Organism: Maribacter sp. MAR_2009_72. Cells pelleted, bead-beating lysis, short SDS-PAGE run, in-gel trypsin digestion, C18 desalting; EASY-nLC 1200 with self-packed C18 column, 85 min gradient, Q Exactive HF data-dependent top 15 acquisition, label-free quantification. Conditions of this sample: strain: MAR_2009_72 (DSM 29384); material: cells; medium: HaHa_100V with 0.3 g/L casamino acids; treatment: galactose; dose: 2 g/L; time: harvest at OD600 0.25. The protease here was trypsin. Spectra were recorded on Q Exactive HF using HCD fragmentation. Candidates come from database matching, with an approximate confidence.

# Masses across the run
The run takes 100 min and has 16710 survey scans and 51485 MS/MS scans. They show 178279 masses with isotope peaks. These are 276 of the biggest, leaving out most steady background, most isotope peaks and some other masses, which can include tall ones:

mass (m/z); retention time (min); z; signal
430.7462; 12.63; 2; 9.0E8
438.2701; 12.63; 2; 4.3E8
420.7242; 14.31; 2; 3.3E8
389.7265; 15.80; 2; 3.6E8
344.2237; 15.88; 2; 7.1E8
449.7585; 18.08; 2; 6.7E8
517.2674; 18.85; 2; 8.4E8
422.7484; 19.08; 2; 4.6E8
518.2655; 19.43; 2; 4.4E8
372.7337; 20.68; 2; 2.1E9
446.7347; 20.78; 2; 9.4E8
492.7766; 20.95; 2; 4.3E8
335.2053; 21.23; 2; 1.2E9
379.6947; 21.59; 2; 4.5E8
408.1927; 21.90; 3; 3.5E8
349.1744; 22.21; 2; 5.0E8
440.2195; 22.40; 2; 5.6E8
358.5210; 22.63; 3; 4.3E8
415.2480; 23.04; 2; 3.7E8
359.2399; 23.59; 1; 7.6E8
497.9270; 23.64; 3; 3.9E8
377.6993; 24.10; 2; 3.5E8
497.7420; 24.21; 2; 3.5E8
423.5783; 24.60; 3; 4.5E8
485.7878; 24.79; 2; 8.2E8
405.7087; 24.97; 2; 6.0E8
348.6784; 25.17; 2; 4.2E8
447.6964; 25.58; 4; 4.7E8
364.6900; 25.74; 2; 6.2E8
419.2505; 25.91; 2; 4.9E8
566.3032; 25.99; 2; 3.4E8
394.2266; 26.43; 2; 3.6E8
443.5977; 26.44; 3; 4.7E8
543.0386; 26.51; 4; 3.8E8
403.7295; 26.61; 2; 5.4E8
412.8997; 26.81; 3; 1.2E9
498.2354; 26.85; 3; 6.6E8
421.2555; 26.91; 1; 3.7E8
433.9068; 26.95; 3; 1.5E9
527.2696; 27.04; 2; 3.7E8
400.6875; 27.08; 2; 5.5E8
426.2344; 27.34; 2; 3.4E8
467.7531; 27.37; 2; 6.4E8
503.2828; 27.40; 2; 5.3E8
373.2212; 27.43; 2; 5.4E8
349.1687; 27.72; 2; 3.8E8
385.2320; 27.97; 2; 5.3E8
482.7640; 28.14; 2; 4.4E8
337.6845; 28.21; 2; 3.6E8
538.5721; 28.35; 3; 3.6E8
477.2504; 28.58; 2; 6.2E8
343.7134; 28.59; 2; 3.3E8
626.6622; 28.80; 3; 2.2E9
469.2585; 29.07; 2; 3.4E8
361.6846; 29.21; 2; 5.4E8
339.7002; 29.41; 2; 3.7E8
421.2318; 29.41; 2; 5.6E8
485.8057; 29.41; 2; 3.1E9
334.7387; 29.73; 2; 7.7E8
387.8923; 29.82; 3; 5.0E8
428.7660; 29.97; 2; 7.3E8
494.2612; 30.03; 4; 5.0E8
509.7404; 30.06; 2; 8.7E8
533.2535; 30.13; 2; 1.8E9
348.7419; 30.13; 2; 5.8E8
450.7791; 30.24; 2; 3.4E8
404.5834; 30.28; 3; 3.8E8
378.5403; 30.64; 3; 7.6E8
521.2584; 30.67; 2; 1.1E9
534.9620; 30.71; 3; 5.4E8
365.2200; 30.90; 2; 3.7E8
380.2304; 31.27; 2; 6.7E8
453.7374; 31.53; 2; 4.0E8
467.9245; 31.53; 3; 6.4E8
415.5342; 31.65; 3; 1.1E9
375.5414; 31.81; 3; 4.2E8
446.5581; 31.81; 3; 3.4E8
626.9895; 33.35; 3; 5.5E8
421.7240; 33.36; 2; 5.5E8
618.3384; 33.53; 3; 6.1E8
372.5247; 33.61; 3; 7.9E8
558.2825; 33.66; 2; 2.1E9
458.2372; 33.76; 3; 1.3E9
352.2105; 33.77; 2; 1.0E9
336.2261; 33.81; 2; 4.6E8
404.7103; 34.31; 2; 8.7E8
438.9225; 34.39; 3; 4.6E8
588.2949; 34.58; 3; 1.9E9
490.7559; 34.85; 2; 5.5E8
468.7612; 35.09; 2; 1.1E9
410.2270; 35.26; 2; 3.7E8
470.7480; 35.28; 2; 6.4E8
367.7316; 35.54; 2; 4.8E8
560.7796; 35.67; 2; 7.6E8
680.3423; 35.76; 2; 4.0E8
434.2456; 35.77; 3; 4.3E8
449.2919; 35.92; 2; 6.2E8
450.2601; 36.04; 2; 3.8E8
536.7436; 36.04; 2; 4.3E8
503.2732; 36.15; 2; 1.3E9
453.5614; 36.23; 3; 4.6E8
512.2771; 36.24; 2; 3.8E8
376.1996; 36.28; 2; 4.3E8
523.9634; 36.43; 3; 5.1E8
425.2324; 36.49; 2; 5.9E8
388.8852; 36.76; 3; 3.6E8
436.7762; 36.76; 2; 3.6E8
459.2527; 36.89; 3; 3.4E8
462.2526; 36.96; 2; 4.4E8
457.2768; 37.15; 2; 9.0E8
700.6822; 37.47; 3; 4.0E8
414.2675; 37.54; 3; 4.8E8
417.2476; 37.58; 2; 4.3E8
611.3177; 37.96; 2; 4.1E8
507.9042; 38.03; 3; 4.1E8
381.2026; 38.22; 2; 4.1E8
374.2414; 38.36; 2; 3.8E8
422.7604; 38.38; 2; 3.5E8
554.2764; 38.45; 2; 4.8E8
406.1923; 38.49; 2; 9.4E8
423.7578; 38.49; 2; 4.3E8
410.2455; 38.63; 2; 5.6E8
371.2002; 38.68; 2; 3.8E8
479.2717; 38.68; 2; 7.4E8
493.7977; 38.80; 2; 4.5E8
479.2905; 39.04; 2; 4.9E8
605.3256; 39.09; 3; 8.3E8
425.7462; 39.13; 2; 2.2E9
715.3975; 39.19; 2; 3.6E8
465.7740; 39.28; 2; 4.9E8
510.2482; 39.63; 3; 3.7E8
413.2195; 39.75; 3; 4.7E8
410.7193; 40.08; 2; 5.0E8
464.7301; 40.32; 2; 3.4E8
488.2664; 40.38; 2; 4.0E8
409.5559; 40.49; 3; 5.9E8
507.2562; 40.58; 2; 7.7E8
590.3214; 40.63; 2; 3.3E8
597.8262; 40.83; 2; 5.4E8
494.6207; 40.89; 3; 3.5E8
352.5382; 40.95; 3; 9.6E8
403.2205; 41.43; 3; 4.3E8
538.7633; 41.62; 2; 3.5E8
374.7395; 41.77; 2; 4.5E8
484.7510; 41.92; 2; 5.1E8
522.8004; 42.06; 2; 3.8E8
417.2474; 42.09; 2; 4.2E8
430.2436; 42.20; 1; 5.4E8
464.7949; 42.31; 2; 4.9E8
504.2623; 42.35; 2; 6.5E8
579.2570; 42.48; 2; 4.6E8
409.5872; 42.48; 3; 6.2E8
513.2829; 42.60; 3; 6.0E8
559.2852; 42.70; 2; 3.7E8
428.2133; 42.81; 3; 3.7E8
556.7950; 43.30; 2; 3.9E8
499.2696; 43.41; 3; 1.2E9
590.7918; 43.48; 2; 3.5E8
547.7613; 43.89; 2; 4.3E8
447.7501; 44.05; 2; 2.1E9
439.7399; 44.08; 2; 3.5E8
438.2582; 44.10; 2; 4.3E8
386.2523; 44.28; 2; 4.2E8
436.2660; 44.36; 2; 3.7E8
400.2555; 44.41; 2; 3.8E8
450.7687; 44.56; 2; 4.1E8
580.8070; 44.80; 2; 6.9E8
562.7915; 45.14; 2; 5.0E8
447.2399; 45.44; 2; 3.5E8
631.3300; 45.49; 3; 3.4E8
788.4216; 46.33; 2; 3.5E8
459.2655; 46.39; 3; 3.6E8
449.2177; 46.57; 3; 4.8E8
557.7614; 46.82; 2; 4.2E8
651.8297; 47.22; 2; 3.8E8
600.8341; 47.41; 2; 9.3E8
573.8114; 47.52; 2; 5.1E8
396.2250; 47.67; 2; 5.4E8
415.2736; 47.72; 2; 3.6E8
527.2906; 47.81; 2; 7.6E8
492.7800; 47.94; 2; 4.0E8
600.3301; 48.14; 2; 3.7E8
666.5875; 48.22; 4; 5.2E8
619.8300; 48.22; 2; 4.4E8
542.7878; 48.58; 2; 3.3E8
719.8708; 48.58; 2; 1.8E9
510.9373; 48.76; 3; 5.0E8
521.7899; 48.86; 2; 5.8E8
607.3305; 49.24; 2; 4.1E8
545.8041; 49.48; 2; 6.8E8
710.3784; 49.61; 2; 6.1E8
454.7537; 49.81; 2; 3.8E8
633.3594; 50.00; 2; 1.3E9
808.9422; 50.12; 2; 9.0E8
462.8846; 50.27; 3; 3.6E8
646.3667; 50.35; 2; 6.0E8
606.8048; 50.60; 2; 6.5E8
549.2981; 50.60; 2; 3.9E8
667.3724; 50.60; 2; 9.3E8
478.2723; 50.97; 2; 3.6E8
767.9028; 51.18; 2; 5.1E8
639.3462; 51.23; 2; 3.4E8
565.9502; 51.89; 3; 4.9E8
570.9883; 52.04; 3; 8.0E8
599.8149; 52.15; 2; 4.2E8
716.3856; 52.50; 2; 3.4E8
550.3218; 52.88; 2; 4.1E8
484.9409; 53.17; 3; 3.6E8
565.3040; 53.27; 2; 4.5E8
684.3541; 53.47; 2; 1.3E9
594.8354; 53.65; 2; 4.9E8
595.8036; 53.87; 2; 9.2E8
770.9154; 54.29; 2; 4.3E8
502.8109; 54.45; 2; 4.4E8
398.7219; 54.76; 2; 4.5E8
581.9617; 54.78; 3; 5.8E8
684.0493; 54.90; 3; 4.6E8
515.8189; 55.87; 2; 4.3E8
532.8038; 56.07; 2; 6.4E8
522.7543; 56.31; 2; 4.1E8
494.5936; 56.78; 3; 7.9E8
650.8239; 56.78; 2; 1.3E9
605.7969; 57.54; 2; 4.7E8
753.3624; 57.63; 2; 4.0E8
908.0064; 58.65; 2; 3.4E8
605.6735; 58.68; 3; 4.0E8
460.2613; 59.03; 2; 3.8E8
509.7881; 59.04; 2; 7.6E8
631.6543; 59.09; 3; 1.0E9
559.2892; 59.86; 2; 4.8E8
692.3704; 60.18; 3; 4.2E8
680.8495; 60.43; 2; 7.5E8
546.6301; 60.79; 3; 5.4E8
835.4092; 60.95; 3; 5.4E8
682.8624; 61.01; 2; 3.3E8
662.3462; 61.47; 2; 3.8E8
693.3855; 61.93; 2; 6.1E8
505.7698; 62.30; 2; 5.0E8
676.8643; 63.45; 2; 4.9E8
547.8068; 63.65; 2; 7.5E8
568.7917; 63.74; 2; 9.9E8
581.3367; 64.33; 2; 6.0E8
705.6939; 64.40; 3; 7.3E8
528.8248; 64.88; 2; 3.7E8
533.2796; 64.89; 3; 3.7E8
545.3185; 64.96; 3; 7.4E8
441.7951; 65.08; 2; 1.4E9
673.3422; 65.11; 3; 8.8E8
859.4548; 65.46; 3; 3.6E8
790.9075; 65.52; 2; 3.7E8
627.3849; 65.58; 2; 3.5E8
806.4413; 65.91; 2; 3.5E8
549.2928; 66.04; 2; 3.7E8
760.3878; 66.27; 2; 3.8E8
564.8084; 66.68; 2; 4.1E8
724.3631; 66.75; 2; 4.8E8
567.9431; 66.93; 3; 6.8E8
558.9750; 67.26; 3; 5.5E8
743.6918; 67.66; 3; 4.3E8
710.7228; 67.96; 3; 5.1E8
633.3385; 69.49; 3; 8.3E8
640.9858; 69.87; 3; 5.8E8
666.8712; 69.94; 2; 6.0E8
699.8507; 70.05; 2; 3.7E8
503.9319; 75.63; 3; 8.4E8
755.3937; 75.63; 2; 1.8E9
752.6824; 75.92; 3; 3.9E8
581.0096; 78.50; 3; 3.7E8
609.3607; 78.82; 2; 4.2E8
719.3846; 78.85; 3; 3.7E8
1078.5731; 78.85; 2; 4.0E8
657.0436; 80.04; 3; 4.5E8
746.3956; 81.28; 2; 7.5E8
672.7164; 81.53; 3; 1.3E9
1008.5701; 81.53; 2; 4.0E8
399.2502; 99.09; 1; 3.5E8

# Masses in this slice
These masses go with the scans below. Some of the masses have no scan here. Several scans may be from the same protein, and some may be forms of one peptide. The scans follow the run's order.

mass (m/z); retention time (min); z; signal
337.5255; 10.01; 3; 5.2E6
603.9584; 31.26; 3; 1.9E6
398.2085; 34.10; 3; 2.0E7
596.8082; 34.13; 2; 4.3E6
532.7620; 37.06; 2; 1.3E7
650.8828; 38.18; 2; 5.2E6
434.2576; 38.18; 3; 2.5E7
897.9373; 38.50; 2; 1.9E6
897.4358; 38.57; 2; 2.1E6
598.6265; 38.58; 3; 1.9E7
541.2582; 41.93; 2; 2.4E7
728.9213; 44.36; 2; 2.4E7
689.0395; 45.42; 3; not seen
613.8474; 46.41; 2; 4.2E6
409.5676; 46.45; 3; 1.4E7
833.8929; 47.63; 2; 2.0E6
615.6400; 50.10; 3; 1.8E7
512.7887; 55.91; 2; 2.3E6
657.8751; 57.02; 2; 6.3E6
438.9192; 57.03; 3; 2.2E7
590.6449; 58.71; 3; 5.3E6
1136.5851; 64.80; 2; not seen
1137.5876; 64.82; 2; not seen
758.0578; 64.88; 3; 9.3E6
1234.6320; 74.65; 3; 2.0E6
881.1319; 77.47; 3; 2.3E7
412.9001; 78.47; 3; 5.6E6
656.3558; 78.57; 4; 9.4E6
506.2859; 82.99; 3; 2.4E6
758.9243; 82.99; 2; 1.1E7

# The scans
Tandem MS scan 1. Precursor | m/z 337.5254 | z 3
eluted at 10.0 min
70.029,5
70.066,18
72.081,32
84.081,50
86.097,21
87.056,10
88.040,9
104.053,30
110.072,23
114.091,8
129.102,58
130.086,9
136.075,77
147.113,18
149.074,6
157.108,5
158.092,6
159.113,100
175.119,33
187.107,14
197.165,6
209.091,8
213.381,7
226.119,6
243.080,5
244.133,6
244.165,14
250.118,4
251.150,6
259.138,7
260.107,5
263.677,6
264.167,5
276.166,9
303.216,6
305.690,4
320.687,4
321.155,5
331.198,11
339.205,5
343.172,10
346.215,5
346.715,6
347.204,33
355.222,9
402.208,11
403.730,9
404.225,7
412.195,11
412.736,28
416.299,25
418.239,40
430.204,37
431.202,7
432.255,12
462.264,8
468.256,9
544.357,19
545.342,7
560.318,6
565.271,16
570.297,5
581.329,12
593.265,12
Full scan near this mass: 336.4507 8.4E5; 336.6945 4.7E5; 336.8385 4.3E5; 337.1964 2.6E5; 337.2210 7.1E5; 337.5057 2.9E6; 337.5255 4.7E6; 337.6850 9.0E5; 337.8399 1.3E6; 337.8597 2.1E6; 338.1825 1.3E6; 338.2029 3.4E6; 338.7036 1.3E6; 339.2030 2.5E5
Interpretation: SVDKLHSPK - 0.99
Ion assignments: 147.11 [y1+], 244.17 [y2+], 331.20 [y3+], 468.26 [y4+], 581.33 [y5+], 355.22 [y6++], 412.74 [y7++], 462.26 [y8++], 187.11 [b2+], 129.10 [y1-H2O+], 130.09 [y1-NH3+], 226.12 [y4-NH3++], 346.22 [y6-H2O++], 346.72 [y6-NH3++], 403.73 [y7-H2O++], 404.23 [y7-NH3++], 159.11 [a2+], 70.07 [P immonium], 72.08 [V immonium], 84.08 [K-NH3 immonium], 86.10 [L/I immonium], 88.04 [D immonium], 110.07 [H immonium]

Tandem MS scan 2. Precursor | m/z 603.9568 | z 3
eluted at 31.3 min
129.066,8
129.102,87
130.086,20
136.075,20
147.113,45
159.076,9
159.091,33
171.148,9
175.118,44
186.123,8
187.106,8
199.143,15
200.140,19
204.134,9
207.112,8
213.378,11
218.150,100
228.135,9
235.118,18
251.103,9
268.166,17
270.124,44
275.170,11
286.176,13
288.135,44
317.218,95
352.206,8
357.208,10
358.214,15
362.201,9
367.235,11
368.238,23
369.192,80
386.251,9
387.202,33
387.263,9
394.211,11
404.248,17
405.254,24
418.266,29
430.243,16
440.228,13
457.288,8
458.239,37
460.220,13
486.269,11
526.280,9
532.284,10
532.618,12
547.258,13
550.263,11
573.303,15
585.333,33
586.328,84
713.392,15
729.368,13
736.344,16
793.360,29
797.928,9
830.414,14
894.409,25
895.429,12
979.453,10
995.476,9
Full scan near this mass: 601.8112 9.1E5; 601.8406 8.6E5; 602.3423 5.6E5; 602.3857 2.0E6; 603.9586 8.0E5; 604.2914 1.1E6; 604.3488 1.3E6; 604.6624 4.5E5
Interpretation: KAEMIGTGQTGWM[Oxidation]QGAK - 0.99
Ion assignments: 147.11 [y1+], 218.15 [y2+], 275.17 [y3+], 550.26 [y5+], 736.34 [y6+], 793.36 [y7+], 894.41 [y8+], 200.14 [b2+], 460.22 [b4+], 573.30 [b5+], 129.10 [y1-H2O+], 130.09 [y1-NH3+], 486.27 [y5-CH4SO+], 729.37 [y7-CH4SO+], 830.41 [y8-CH4SO+], 159.09 [W immonium]

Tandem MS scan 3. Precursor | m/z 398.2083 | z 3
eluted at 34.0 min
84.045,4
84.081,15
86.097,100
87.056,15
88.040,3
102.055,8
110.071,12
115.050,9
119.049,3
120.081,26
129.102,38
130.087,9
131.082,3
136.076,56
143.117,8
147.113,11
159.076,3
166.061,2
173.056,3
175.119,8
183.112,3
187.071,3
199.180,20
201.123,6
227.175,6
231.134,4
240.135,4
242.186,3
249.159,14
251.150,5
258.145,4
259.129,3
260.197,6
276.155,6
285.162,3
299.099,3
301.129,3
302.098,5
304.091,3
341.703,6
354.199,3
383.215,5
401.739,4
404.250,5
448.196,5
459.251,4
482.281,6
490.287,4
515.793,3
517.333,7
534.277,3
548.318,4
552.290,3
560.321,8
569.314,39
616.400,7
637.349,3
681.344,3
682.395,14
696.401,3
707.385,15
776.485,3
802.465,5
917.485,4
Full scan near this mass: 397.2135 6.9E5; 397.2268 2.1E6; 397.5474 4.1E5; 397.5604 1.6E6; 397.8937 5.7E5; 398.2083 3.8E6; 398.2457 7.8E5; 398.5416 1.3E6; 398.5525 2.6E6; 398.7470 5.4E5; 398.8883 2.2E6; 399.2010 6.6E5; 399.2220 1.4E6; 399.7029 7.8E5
Interpretation: GGNSGIFYHLK - 0.99
Ion assignments: 147.11 [y1+], 260.20 [y2+], 560.32 [y4+], 707.39 [y5+], 354.20 [y5++], 115.05 [b2+], 129.10 [y1-H2O+], 130.09 [y1-NH3+], 242.19 [y2-H2O+], 299.10 [b4-NH3+], 87.06 [a2+], 240.14 [internal SGI-H2O], 251.15 [internal HL], 258.15 [internal SGI], 301.13 [internal YH], 448.20 [internal FYH], 84.08 [K-NH3 immonium], 86.10 [L/I immonium], 110.07 [H immonium], 120.08 [F immonium], 136.08 [Y immonium]

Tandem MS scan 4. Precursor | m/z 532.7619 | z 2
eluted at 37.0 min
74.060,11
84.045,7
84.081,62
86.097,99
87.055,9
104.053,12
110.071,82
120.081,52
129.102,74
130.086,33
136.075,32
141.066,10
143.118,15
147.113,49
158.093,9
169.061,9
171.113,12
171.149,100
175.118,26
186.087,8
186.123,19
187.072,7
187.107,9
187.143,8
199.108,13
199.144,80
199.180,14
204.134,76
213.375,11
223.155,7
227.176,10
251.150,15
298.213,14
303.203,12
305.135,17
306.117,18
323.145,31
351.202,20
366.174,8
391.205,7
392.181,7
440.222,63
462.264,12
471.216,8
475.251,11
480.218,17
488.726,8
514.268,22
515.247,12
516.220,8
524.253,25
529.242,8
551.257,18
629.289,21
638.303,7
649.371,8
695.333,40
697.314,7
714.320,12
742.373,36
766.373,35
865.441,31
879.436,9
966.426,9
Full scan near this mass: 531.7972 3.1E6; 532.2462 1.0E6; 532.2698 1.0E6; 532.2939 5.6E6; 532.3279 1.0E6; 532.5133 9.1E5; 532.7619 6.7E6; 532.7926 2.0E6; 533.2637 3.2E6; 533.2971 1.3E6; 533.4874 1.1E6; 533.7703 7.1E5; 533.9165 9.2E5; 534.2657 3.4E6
Interpretation: DNRKDFNR - 0.30; or KPATEGM[Oxidation]EGK via the M+1 peak - 0.10; or other - 0.60
More than one sequence is compatible with the scan.
Ion assignments (best match): 175.12 [y1+], 551.26 [y4+], 475.25 [y7++], 514.27 [b4+], 629.29 [b5+], 158.09 [y1-NH3+], 524.25 [parent-NH3++], 84.08 [K-NH3 immonium], 87.06 [N immonium], 120.08 [F immonium]
Likely interfering peptide: VVVAGYGDVGK, 2+, precursor 532.29. Ions: 147.11 [y1+], 199.14 [b2+], 204.13 [y2+], 298.21 [b3+], 303.20 [y3+], 695.33 [y7+], 766.37 [y8+], 865.44 [y9+]

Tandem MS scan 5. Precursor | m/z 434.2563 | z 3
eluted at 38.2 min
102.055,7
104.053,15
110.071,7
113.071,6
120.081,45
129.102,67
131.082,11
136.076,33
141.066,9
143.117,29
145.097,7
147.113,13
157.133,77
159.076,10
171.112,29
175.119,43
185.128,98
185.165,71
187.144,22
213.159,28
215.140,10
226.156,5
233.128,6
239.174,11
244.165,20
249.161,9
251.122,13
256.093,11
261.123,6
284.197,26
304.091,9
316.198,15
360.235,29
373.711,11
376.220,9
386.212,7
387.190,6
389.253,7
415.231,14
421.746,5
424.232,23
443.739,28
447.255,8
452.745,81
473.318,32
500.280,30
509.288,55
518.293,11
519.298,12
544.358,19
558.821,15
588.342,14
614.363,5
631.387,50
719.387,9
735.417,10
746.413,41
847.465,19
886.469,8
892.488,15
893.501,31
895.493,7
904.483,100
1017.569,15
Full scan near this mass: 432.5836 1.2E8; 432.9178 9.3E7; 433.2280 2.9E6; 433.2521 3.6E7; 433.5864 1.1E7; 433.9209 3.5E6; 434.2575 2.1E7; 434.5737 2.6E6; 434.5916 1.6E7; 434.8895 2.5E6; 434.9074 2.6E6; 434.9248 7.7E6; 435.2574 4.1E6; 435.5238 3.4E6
Interpretation: LAVLGTDSALGKR - 0.99
Ion assignments: 175.12 [y1+], 360.24 [y3+], 473.32 [y4+], 544.36 [y5+], 631.39 [y6+], 316.20 [y6++], 746.41 [y7+], 373.71 [y7++], 847.47 [y8+], 424.23 [y8++], 904.48 [y9+], 452.75 [y9++], 1017.57 [y10+], 509.29 [y10++], 558.82 [y11++], 185.13 [b2+], 284.20 [b3+], 614.36 [y6-NH3+], 415.23 [y8-H2O++], 886.47 [y9-H2O+], 443.74 [y9-H2O++], 500.28 [y10-H2O++], 157.13 [a2+], 131.08 [internal GT-CO], 141.07 [internal GT-H2O], 143.12 [internal AV-CO], 159.08 [internal GT], 171.11 [internal AV], 185.17 [internal VL-CO], 213.16 [internal VL], 387.19 [internal LGTD]

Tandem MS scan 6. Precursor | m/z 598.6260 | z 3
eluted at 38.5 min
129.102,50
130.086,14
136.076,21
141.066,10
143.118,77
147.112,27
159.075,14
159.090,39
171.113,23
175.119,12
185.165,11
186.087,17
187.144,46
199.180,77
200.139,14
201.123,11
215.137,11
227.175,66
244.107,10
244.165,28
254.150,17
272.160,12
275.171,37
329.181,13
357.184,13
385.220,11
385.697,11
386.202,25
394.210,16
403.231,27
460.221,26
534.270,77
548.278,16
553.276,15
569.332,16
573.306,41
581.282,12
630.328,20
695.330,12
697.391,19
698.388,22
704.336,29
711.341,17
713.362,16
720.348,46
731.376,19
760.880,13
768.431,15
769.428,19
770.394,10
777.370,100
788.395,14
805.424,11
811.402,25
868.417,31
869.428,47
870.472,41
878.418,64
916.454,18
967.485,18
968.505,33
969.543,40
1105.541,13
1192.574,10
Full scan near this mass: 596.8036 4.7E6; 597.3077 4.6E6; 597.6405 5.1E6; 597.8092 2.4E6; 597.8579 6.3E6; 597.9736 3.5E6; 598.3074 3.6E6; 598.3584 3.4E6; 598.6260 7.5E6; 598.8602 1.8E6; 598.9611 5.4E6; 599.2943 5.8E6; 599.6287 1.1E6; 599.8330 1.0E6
Against scan 2, the neutral mass is about 15.99 Da lighter. The peaks in common include scan 2's b2+, b4+, b5+, y1+ and y3+. Moved by the same mass: that scan's y5+ to 534.27, y6+ to 720.35, y7+ to 777.37, y8+ to 878.42.
Interpretation: KAEMIGTGQTGWMQGAK - 0.99
Ion assignments: 147.11 [y1+], 275.17 [y3+], 403.23 [y4+], 534.27 [y5+], 720.35 [y6+], 777.37 [y7+], 878.42 [y8+], 200.14 [b2+], 329.18 [b3+], 460.22 [b4+], 573.31 [b5+], 630.33 [b6+], 731.38 [b7+], 788.40 [b8+], 916.45 [b9+], 129.10 [y1-H2O+], 130.09 [y1-NH3+], 201.12 [y2-NH3+], 385.22 [y4-H2O+], 386.20 [y4-NH3+], 713.36 [b7-H2O+], 357.18 [b7-H2O++], 385.70 [b8-H2O++], 141.07 [internal GT-H2O], 143.12 [internal IG-CO], 159.08 [internal GT], 171.11 [internal IG], 186.09 [internal GQ], 244.11 [internal GW], 254.15 [internal IGT-H2O], 272.16 [internal IGT], 159.09 [W immonium]

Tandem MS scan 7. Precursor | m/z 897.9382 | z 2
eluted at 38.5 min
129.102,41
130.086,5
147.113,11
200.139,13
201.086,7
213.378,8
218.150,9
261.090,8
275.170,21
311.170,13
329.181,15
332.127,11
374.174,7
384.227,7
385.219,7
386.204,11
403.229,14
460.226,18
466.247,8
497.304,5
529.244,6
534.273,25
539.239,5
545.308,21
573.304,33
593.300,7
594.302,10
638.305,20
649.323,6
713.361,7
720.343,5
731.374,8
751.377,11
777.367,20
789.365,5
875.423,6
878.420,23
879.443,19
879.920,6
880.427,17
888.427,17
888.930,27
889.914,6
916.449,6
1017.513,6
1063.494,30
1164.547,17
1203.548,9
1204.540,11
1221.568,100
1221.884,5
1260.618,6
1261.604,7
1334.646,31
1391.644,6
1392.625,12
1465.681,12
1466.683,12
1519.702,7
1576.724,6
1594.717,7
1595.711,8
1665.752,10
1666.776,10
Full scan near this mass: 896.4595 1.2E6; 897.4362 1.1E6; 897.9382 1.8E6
Interpretation: KAEMIGTGQTGWMQGAK via the M+1 peak - 0.99
Ion assignments: 147.11 [y1+], 218.15 [y2+], 275.17 [y3+], 403.23 [y4+], 534.27 [y5+], 720.34 [y6+], 777.37 [y7+], 878.42 [y8+], 1063.49 [y10+], 1164.55 [y11+], 1221.57 [y12+], 1334.65 [y13+], 1465.68 [y14+], 1594.72 [y15+], 1665.75 [y16+], 200.14 [b2+], 329.18 [b3+], 460.23 [b4+], 573.30 [b5+], 731.37 [b7+], 916.45 [b9+], 1017.51 [b10+], 1260.62 [b12+], 1391.64 [b13+], 1519.70 [b14+], 1576.72 [b15+], 129.10 [y1-H2O+], 130.09 [y1-NH3+], 385.22 [y4-H2O+], 386.20 [y4-NH3+], 1203.55 [y12-H2O+], 1204.54 [y12-NH3+], 789.37 [y15-NH3++], 311.17 [b3-H2O+], 713.36 [b7-H2O+], 529.24 [b11-NH3++], 545.31 [a5+], 888.43 [parent-H2O++], 888.93 [parent-NH3++], 201.09 [internal AE], 261.09 [internal EM], 332.13 [internal AEM], 374.17 [internal EMI], 1466.68 [y14+ iso1], 1595.71 [y15+ iso1]

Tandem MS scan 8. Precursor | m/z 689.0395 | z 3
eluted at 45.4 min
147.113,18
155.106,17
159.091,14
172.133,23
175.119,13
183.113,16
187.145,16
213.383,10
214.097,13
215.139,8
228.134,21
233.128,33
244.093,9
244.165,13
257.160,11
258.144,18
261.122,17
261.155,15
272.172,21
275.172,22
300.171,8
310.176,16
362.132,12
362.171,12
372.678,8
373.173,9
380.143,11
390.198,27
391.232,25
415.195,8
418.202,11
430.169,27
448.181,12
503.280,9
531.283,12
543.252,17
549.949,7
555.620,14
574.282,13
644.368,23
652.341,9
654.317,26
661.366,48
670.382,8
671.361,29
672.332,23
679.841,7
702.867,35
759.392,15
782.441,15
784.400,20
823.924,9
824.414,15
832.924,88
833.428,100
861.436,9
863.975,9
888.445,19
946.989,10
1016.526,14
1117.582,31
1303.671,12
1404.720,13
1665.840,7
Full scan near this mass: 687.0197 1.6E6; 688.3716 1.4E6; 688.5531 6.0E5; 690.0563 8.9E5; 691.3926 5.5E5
Interpretation: none found

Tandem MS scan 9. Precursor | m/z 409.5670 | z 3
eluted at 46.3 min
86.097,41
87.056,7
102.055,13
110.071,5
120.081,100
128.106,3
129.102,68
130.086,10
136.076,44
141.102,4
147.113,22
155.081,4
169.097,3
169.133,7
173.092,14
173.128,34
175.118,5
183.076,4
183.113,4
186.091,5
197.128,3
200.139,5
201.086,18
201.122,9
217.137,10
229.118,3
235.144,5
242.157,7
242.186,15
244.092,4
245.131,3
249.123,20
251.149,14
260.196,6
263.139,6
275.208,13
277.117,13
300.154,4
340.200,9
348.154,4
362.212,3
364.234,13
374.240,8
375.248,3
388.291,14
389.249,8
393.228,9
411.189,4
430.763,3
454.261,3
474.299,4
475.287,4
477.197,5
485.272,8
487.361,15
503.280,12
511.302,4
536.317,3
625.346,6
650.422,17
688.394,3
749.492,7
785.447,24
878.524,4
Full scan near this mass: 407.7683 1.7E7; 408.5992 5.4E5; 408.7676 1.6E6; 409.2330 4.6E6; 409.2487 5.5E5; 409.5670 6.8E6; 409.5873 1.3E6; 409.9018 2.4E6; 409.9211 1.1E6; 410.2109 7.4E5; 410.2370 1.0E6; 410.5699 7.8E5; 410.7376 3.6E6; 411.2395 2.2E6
Interpretation: LHLFNVENIK - 0.99
Ion assignments: 147.11 [y1+], 260.20 [y2+], 374.24 [y3+], 503.28 [y4+], 251.15 [b2+], 364.23 [b3+], 511.30 [b4+], 625.35 [b5+], 129.10 [y1-H2O+], 130.09 [y1-NH3+], 242.19 [y2-H2O+], 485.27 [y4-H2O+], 86.10 [L/I immonium], 87.06 [N immonium], 102.06 [E immonium], 110.07 [H immonium], 120.08 [F immonium]
Likely interfering peptide: FEAEVYVLKK, 3+, precursor 409.23. Ions: 275.21 [y2+], 277.12 [b2+], 348.15 [b3+], 388.29 [y3+], 477.20 [b4+], 487.36 [y4+], 650.42 [y5+], 749.49 [y6+]

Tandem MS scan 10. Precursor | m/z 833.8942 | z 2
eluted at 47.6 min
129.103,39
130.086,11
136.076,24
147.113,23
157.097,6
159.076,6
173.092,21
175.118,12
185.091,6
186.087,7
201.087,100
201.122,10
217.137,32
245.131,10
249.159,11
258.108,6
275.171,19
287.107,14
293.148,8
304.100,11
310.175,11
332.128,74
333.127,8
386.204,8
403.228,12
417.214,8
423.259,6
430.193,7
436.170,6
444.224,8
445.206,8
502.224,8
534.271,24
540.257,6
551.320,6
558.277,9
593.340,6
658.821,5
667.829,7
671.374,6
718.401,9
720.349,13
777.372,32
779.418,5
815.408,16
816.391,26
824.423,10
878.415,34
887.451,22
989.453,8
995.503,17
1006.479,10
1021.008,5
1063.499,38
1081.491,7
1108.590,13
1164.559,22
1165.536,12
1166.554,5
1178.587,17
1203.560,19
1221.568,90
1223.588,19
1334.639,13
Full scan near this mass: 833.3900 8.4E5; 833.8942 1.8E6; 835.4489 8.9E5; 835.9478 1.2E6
Interpretation: AEMIGTGQTGWMQGAK via the M+1 peak - 0.99
Ion assignments: 147.11 [y1+], 275.17 [y3+], 403.23 [y4+], 534.27 [y5+], 720.35 [y6+], 777.37 [y7+], 878.42 [y8+], 1006.48 [y9+], 1063.50 [y10+], 1164.56 [y11+], 1221.57 [y12+], 1334.64 [y13+], 667.83 [y13++], 201.09 [b2+], 332.13 [b3+], 129.10 [y1-H2O+], 130.09 [y1-NH3+], 201.12 [y2-NH3+], 386.20 [y4-NH3+], 989.45 [y9-NH3+], 1203.56 [y12-H2O+], 658.82 [y13-H2O++], 173.09 [a2+], 159.08 [internal GT], 186.09 [internal GQ], 217.14 [internal MI-CO], 245.13 [internal MI]

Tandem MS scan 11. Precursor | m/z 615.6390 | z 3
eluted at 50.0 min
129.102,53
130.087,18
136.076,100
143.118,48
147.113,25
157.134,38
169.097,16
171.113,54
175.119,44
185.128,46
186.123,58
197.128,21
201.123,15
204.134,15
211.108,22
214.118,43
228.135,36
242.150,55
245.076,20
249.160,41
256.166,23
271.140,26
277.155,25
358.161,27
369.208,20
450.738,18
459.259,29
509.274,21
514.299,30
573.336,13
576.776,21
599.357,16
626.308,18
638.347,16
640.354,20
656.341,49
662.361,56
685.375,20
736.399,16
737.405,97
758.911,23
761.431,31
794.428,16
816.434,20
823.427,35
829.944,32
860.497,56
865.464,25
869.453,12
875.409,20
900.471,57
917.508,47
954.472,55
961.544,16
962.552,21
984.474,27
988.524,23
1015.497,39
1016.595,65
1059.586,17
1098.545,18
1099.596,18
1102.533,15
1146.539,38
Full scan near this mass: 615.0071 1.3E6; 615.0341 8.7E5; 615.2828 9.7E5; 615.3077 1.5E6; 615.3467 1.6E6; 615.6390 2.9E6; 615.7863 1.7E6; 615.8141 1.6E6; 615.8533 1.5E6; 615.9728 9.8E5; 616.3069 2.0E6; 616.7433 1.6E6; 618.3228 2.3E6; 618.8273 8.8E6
Interpretation: VQEDLLMDYPSHQLR via the M+1 peak - 0.99
Ion assignments: 175.12 [y1+], 640.35 [y5+], 737.41 [y6+], 369.21 [y6++], 900.47 [y7+], 450.74 [y7++], 1015.50 [y8+], 1146.54 [y9+], 228.14 [b2+], 211.11 [b2-NH3+], 358.16 [internal EDL], 136.08 [Y immonium]

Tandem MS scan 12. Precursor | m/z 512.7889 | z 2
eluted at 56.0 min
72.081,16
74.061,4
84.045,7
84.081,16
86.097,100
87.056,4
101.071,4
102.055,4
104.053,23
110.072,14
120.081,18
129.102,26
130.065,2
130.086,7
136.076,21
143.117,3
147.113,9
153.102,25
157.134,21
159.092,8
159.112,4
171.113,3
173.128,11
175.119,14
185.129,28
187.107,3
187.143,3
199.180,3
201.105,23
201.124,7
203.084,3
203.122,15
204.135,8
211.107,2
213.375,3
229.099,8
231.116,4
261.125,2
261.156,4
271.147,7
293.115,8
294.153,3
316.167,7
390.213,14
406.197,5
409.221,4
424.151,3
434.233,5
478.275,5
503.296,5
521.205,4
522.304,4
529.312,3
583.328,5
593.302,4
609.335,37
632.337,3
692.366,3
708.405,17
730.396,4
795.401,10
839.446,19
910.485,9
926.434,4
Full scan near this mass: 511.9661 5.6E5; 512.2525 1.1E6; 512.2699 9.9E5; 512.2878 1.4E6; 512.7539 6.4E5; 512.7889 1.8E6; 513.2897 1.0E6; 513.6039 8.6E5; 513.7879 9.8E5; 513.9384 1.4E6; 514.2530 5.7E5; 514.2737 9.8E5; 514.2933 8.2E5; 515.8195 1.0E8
Interpretation: IAMVSLSFR via the M+1 peak - 0.99
Ion assignments: 175.12 [y1+], 409.22 [y3+], 522.30 [y4+], 609.34 [y5+], 708.41 [y6+], 839.45 [y7+], 910.49 [y8+], 185.13 [b2+], 316.17 [b3+], 157.13 [a2+], 159.11 [internal VS-CO], 173.13 [internal SL-CO], 187.11 [internal VS], 201.12 [internal SL], 203.08 [internal AM], 203.12 [internal MV-CO], 231.12 [internal MV], 72.08 [V immonium], 86.10 [L/I immonium], 104.05 [M immonium], 120.08 [F immonium]

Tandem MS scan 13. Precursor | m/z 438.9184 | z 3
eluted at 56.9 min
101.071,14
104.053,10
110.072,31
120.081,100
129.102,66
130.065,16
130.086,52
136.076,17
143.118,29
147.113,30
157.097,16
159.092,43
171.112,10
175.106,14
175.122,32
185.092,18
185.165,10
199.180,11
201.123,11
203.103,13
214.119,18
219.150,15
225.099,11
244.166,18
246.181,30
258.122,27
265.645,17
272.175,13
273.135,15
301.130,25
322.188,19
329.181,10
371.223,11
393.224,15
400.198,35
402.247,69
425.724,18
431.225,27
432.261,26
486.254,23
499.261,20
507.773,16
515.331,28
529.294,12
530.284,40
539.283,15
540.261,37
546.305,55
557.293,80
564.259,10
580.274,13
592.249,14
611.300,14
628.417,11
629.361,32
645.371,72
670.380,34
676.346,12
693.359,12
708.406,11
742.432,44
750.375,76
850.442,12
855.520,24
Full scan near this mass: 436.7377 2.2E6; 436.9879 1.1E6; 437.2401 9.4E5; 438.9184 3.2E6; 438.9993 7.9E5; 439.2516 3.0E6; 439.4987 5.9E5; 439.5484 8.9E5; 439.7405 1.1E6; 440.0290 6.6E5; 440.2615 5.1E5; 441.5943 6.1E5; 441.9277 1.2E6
Interpretation: TTAWILVHAFR - 0.90
Ion assignments: 175.12 [y1+], 322.19 [y2+], 393.22 [y3+], 530.28 [y4+], 265.65 [y4++], 742.43 [y6+], 855.52 [y7+], 203.10 [b2+], 185.09 [b2-H2O+], 175.11 [a2+], 110.07 [H immonium], 120.08 [F immonium], 159.09 [W immonium]
Likely interfering peptide: KELDALVNWVK, 3+, precursor 438.92. Ions: 147.11 [y1+], 246.18 [y2+], 432.26 [y3+], 486.25 [b4+], 546.31 [y4+], 557.29 [b5+], 645.37 [y5+], 670.38 [b6+]

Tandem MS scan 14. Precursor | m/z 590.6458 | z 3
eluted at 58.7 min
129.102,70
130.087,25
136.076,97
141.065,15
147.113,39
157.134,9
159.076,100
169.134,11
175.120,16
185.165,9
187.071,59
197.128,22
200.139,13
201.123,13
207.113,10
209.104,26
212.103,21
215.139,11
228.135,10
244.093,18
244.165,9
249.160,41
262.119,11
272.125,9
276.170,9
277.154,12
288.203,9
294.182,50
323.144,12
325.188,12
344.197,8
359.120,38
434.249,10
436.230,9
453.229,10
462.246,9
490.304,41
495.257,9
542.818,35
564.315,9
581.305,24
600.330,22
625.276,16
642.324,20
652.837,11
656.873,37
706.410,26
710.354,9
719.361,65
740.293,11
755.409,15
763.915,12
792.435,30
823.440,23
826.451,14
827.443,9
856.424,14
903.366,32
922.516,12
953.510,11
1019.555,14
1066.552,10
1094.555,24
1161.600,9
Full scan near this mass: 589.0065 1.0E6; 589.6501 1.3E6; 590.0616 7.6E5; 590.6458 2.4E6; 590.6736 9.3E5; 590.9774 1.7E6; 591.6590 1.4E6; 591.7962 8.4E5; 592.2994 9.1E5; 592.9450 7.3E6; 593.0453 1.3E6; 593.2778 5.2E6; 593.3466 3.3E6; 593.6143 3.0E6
Interpretation: DAGDVLDGRPNGIPVFK - 0.99
Ion assignments: 147.11 [y1+], 294.18 [y2+], 197.13 [y3++], 490.30 [y4+], 542.82 [y10++], 600.33 [y11++], 656.87 [y12++], 706.41 [y13++], 763.92 [y14++], 792.44 [y15++], 187.07 [b2+], 244.09 [b3+], 359.12 [b4+], 129.10 [y1-H2O+], 130.09 [y1-NH3+], 276.17 [y2-H2O+], 277.15 [y2-NH3+], 755.41 [y14-NH3++], 159.08 [a2+], 212.10 [internal PN], 272.13 [internal GDV], 344.20 [internal PVF]

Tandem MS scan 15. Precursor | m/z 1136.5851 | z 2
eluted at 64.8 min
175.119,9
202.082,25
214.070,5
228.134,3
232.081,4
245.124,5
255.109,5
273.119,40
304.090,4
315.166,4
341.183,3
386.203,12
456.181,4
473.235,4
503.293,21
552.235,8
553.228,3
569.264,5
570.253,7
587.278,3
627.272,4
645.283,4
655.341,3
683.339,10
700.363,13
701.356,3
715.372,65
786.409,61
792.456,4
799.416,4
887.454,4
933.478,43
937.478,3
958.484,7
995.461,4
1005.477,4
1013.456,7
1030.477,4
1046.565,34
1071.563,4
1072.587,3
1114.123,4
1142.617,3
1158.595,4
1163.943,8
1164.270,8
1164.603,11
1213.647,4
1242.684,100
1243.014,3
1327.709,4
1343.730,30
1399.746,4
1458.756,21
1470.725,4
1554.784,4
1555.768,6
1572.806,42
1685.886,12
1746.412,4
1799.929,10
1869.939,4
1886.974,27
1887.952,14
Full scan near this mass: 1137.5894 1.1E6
Interpretation: NSAISNLNDTPVLFAPDNTIR - 0.99
Ion assignments: 175.12 [y1+], 503.29 [y4+], 715.37 [y6+], 786.41 [y7+], 933.48 [y8+], 1046.57 [y9+], 1242.68 [y11+], 1343.73 [y12+], 1458.76 [y13+], 1572.81 [y14+], 1685.89 [y15+], 1799.93 [y16+], 1886.97 [y17+], 202.08 [b2+], 273.12 [b3+], 386.20 [b4+], 473.24 [b5+], 587.28 [b6+], 700.36 [b7+], 1030.48 [b10+], 1554.78 [y14-H2O+], 1555.77 [y14-NH3+], 1869.94 [y17-NH3+], 255.11 [b3-H2O+], 569.26 [b6-H2O+], 570.25 [b6-NH3+], 683.34 [b7-NH3+], 1013.46 [b10-NH3+], 245.12 [a3+], 228.13 [internal NL], 315.17 [internal ISN]

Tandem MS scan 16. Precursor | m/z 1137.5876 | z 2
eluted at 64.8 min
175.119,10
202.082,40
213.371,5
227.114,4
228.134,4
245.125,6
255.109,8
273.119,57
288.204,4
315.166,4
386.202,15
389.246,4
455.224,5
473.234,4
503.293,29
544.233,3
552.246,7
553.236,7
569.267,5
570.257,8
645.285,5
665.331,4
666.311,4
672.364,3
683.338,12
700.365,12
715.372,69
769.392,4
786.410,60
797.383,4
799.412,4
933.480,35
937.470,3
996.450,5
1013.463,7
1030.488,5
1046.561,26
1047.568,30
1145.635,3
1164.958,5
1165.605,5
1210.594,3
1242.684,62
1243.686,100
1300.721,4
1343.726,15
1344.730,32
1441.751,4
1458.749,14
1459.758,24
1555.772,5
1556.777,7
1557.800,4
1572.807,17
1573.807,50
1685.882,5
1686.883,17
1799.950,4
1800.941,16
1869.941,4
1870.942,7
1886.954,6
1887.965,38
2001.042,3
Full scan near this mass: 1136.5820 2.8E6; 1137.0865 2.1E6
Interpretation: NSAISNLNDTPVLFAPDNTIR via the M+2 peak - 0.90; or NSAISNLN[Deamidated]DTPVLFAPDNTIR via the M+1 peak - 0.05
The extra dalton could be deamidation or an isotope peak.
Ion assignments (best match): 175.12 [y1+], 288.20 [y2+], 389.25 [y3+], 503.29 [y4+], 715.37 [y6+], 786.41 [y7+], 933.48 [y8+], 1046.56 [y9+], 1145.64 [y10+], 1242.68 [y11+], 1343.73 [y12+], 672.36 [y12++], 1458.75 [y13+], 1572.81 [y14+], 1685.88 [y15+], 1799.95 [y16+], 1886.95 [y17+], 202.08 [b2+], 273.12 [b3+], 386.20 [b4+], 473.23 [b5+], 700.37 [b7+], 1030.49 [b10+], 1557.80 [b15+], 769.39 [y7-NH3+], 1441.75 [y13-NH3+], 1555.77 [y14-NH3+], 1869.94 [y17-NH3+], 255.11 [b3-H2O+], 455.22 [b5-H2O+], 569.27 [b6-H2O+], 570.26 [b6-NH3+], 683.34 [b7-NH3+], 797.38 [b8-NH3+], 1013.46 [b10-NH3+], 245.13 [a3+], 228.13 [internal NL], 315.17 [internal ISN], 1047.57 [y9+ iso1], 1243.69 [y11+ iso1], 1344.73 [y12+ iso1], 1459.76 [y13+ iso1], 1556.78 [y14-NH3+ iso1], 1573.81 [y14+ iso1], 1686.88 [y15+ iso1], 1800.94 [y16+ iso1], 1870.94 [y17-NH3+ iso1], 1887.97 [y17+ iso1]

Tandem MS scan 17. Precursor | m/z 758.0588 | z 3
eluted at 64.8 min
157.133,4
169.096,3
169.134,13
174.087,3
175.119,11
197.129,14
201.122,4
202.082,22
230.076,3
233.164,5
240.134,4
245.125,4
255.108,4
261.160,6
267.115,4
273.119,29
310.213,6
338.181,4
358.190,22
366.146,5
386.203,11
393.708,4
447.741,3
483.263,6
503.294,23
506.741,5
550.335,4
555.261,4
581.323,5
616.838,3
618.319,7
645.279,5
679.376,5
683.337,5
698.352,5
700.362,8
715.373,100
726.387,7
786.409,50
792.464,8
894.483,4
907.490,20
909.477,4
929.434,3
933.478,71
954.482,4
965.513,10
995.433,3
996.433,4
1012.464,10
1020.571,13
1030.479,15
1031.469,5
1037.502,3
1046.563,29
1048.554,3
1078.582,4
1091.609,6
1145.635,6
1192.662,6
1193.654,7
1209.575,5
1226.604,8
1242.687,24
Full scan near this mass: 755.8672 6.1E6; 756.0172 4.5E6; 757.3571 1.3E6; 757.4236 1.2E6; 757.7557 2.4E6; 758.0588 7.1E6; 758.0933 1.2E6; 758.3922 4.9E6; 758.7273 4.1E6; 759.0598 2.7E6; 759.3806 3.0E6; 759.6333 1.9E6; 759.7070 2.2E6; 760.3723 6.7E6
The same neutral mass as scan 15, at another charge and at about the same time. Recurring here: that scan's b10+, y1+, y4+, y6+, y7+, y8+, y9+ and y11+.
Interpretation: NSAISNLNDTPVLFAPDNTIR - 0.99
Ion assignments: 175.12 [y1+], 503.29 [y4+], 618.32 [y5+], 715.37 [y6+], 358.19 [y6++], 786.41 [y7+], 393.71 [y7++], 933.48 [y8+], 1046.56 [y9+], 1145.64 [y10+], 1242.69 [y11+], 202.08 [b2+], 273.12 [b3+], 386.20 [b4+], 700.36 [b7+], 929.43 [b9+], 1030.48 [b10+], 1226.60 [b12+], 698.35 [y6-NH3+], 255.11 [b3-H2O+], 683.34 [b7-NH3+], 1012.46 [b10-H2O+], 1209.58 [b12-NH3+], 174.09 [a2+], 245.13 [a3+], 169.10 [internal AP], 169.13 [internal PV-CO], 197.13 [internal PV], 201.12 [internal IS], 230.08 [internal ND], 233.16 [internal LF-CO], 261.16 [internal LF], 310.21 [internal PVL]

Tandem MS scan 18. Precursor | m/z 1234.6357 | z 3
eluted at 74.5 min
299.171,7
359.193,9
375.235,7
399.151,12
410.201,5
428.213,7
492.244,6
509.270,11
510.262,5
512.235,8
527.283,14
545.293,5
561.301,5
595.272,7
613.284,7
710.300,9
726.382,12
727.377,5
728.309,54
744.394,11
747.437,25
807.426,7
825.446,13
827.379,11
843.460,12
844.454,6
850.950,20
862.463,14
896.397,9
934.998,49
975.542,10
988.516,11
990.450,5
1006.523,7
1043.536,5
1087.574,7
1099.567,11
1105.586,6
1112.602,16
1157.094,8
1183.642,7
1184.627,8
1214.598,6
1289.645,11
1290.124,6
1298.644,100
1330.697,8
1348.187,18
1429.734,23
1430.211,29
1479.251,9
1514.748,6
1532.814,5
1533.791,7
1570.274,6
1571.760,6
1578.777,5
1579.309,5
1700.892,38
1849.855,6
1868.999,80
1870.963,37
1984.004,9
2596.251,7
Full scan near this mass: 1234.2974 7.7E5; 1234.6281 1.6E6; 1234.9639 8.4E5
Interpretation: unassigned

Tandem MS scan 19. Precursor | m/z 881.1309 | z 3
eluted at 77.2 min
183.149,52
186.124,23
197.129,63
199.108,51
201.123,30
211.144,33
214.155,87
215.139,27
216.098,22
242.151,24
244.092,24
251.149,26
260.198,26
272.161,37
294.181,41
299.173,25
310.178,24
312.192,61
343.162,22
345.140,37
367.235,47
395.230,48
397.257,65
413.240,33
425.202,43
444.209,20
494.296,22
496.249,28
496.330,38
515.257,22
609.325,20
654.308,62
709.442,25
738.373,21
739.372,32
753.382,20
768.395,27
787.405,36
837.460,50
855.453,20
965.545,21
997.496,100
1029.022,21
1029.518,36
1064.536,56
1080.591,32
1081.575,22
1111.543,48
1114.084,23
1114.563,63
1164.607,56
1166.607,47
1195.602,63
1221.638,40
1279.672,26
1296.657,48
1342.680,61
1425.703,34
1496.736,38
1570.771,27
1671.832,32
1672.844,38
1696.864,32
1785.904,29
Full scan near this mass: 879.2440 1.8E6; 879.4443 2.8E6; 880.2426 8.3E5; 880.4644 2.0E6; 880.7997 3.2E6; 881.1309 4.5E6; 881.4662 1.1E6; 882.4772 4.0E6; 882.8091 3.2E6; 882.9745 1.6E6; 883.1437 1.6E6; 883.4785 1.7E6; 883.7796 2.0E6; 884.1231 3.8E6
Interpretation: TPITVANFVSLAEGKNPFVSEQYK via the M+2 peak - 0.99
Ion assignments: 310.18 [y2+], 654.31 [y5+], 753.38 [y6+], 997.50 [y8+], 1111.54 [y9+], 1296.66 [y11+], 1425.70 [y12+], 1496.74 [y13+], 1696.86 [y15+], 1029.02 [y18++], 1064.54 [y19++], 1114.08 [y20++], 1164.61 [y21++], 199.11 [b2+], 312.19 [b3+], 413.24 [b4+], 1221.64 [y10-H2O+], 294.18 [b3-H2O+], 395.23 [b4-H2O+], 494.30 [b5-H2O+], 272.16 [internal TVA], 345.14 [internal SEQ], 444.21 [internal VSEQ], 1029.52 [y18++ iso1]

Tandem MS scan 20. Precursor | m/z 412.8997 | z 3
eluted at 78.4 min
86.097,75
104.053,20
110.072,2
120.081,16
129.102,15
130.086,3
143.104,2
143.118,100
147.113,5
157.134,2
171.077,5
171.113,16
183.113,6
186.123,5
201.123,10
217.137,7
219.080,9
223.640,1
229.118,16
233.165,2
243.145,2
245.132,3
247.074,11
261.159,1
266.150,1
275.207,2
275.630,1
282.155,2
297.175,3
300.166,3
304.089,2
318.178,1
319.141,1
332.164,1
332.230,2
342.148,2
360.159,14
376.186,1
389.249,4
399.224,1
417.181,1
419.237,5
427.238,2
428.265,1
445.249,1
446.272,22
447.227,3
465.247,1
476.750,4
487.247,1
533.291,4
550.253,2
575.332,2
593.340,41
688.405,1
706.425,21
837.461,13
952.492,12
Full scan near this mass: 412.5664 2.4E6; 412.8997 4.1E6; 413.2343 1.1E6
Interpretation: unknown

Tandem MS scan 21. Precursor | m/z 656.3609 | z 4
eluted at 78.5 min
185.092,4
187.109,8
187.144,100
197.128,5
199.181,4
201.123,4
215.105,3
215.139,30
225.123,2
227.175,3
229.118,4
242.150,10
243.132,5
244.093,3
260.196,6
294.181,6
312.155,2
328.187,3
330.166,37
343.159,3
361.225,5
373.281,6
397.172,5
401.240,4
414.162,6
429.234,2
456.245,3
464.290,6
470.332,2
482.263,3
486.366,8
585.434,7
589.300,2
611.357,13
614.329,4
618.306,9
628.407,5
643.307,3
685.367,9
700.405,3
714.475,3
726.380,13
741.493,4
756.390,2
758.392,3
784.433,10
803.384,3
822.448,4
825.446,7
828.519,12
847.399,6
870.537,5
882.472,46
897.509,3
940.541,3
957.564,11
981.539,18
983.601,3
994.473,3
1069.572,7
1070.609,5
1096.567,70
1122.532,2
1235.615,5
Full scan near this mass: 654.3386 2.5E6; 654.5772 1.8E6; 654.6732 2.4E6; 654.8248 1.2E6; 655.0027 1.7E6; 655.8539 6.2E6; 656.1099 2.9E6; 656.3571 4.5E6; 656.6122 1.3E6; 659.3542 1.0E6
Interpretation: LGAFGFTKPSNDITTLENEVLLLK via the M+2 peak - 0.90
Ion assignments: 260.20 [y2+], 373.28 [y3+], 187.14 [y3++], 486.37 [y4+], 585.43 [y5+], 714.48 [y6+], 828.52 [y7+], 957.56 [y8+], 242.15 [b3+], 822.45 [b8+], 1235.62 [b12+], 618.31 [b12++], 940.54 [y8-NH3+], 312.16 [internal DIT-H2O], 330.17 [internal DIT], 343.16 [internal NDI], 414.16 [internal PSND], 456.25 [internal NEVL]

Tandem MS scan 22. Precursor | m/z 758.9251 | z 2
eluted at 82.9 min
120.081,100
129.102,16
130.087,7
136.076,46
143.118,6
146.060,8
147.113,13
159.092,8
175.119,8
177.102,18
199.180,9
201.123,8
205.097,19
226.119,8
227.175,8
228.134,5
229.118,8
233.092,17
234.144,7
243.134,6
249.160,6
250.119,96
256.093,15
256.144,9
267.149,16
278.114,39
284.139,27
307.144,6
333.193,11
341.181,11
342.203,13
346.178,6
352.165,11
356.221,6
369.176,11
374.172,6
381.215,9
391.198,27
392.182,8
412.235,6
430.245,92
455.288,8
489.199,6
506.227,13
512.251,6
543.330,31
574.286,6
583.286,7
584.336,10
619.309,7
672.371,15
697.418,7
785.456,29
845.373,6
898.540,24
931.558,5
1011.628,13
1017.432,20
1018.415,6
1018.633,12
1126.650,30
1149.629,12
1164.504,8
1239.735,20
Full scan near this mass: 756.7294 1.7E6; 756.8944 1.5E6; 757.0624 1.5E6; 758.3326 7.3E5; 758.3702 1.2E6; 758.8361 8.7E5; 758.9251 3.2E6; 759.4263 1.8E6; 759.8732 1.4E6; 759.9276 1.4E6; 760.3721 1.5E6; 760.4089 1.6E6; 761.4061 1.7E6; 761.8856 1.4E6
Interpretation: NYLDLLLELPWK - 0.99
Ion assignments: 147.11 [y1+], 333.19 [y2+], 430.25 [y3+], 543.33 [y4+], 672.37 [y5+], 785.46 [y6+], 898.54 [y7+], 1011.63 [y8+], 1126.65 [y9+], 1239.74 [y10+], 278.11 [b2+], 391.20 [b3+], 506.23 [b4+], 619.31 [b5+], 129.10 [y1-H2O+], 130.09 [y1-NH3+], 412.24 [y3-H2O+], 374.17 [b3-NH3+], 489.20 [b4-NH3+], 250.12 [a2+], 199.18 [internal LL-CO], 201.12 [internal LD-CO], 227.18 [internal LL], 229.12 [internal LD], 243.13 [internal LE], 256.14 [internal PW-CO], 284.14 [internal PW], 342.20 [internal LDL], 356.22 [internal LLE], 392.18 [internal YLD], 455.29 [internal LDLL], 136.08 [Y immonium], 159.09 [W immonium]

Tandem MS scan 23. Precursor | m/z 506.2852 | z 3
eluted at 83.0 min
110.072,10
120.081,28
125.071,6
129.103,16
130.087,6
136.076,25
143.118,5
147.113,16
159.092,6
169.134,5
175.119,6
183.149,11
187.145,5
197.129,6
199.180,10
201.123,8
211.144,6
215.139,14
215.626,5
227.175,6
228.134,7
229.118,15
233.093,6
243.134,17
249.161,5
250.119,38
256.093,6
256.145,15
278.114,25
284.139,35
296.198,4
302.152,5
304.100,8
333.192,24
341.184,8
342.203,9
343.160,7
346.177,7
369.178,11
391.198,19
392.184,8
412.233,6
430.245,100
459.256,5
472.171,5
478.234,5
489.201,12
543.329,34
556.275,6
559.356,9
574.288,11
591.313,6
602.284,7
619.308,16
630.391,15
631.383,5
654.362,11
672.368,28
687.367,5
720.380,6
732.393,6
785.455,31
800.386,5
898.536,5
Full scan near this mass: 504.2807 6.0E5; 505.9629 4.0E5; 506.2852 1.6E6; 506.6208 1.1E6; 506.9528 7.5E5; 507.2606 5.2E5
Same neutral mass as scan 22, in a different charge state and at about the same time. Shared peaks include that scan's b5+, y1+, y2+, y3+, y4+, y5+, y6+ and y7+.
Interpretation: NYLDLLLELPWK - 0.99
Ion assignments: 147.11 [y1+], 333.19 [y2+], 430.25 [y3+], 215.63 [y3++], 543.33 [y4+], 672.37 [y5+], 785.46 [y6+], 898.54 [y7+], 278.11 [b2+], 391.20 [b3+], 619.31 [b5+], 732.39 [b6+], 129.10 [y1-H2O+], 130.09 [y1-NH3+], 412.23 [y3-H2O+], 654.36 [y5-H2O+], 489.20 [b4-NH3+], 602.28 [b5-NH3+], 250.12 [a2+], 591.31 [a5+], 183.15 [internal LP-CO], 199.18 [internal LL-CO], 201.12 [internal LD-CO], 211.14 [internal LP], 215.14 [internal LE-CO], 227.18 [internal LL], 229.12 [internal LD], 243.13 [internal LE], 256.15 [internal PW-CO], 284.14 [internal PW], 342.20 [internal LDL], 392.18 [internal YLD], 136.08 [Y immonium], 159.09 [W immonium]

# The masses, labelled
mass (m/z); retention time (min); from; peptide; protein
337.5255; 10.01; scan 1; SVDKLHSPK; -
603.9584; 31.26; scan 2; KAEMIGTGQTGWM[Oxidation]QGAK; Uncharacterized conserved protein, NAD-dependent epimerase/dehydratase family (A0A1H4NWC0)
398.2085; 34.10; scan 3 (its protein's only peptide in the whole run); GGNSGIFYHLK; 3-keto-alpha-glucoside-1,2-lyase/3-keto-2-hydroxy-glucal hydratase domain-containing protein (A0A1H4Q1X1) (rests on one peptide)
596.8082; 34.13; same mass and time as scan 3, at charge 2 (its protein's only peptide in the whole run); GGNSGIFYHLK; 3-keto-alpha-glucoside-1,2-lyase/3-keto-2-hydroxy-glucal hydratase domain-containing protein (A0A1H4Q1X1) (rests on one peptide)
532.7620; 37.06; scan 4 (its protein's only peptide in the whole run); DNRKDFNR (only a guess); Sigma-70 family RNA polymerase sigma factor (A0ABU7ITU5), if the peptide is right (rests on one peptide)
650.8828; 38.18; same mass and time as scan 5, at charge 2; LAVLGTDSALGKR; Uncharacterized conserved protein, NAD-dependent epimerase/dehydratase family (A0A1H4NWC0)
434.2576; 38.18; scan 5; LAVLGTDSALGKR; Uncharacterized conserved protein, NAD-dependent epimerase/dehydratase family (A0A1H4NWC0)
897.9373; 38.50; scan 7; KAEMIGTGQTGWMQGAK via the M+1 peak; Uncharacterized conserved protein, NAD-dependent epimerase/dehydratase family (A0A1H4NWC0)
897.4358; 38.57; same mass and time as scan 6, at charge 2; KAEMIGTGQTGWMQGAK; Uncharacterized conserved protein, NAD-dependent epimerase/dehydratase family (A0A1H4NWC0)
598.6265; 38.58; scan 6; KAEMIGTGQTGWMQGAK; Uncharacterized conserved protein, NAD-dependent epimerase/dehydratase family (A0A1H4NWC0)
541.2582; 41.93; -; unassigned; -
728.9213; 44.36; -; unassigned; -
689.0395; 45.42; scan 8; unassigned; -
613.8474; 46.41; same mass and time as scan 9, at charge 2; LHLFNVENIK; -
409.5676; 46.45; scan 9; LHLFNVENIK; -
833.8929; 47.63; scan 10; AEMIGTGQTGWMQGAK via the M+1 peak; Uncharacterized conserved protein, NAD-dependent epimerase/dehydratase family (A0A1H4NWC0)
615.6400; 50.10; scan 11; VQEDLLMDYPSHQLR via the M+1 peak; -
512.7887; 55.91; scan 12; IAMVSLSFR via the M+1 peak; -
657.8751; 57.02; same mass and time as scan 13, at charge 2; TTAWILVHAFR; Uncharacterized conserved protein, NAD-dependent epimerase/dehydratase family (A0A1H4NWC0)
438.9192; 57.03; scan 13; TTAWILVHAFR; Uncharacterized conserved protein, NAD-dependent epimerase/dehydratase family (A0A1H4NWC0)
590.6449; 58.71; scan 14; DAGDVLDGRPNGIPVFK; Uncharacterized conserved protein, NAD-dependent epimerase/dehydratase family (A0A1H4NWC0)
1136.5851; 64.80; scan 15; NSAISNLNDTPVLFAPDNTIR; -
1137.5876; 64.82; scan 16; NSAISNLNDTPVLFAPDNTIR via the M+2 peak; -
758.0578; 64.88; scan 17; NSAISNLNDTPVLFAPDNTIR; -
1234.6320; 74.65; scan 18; unassigned; -
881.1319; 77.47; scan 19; TPITVANFVSLAEGKNPFVSEQYK via the M+2 peak; -
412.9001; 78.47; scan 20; unassigned; -
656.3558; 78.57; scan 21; LGAFGFTKPSNDITTLENEVLLLK via the M+2 peak; -
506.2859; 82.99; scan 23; NYLDLLLELPWK; -
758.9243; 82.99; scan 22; NYLDLLLELPWK; -

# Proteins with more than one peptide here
- Scans 2, 5, 6, 7, 10, 13 and 14: 5 peptides of Uncharacterized conserved protein, NAD-dependent epimerase/dehydratase family (SAMN05192540_2083, A0A1H4NWC0, Maribacter dokdonensis). These scans cover residues 49-65, 165-188 and 193-209 of its 357 residues.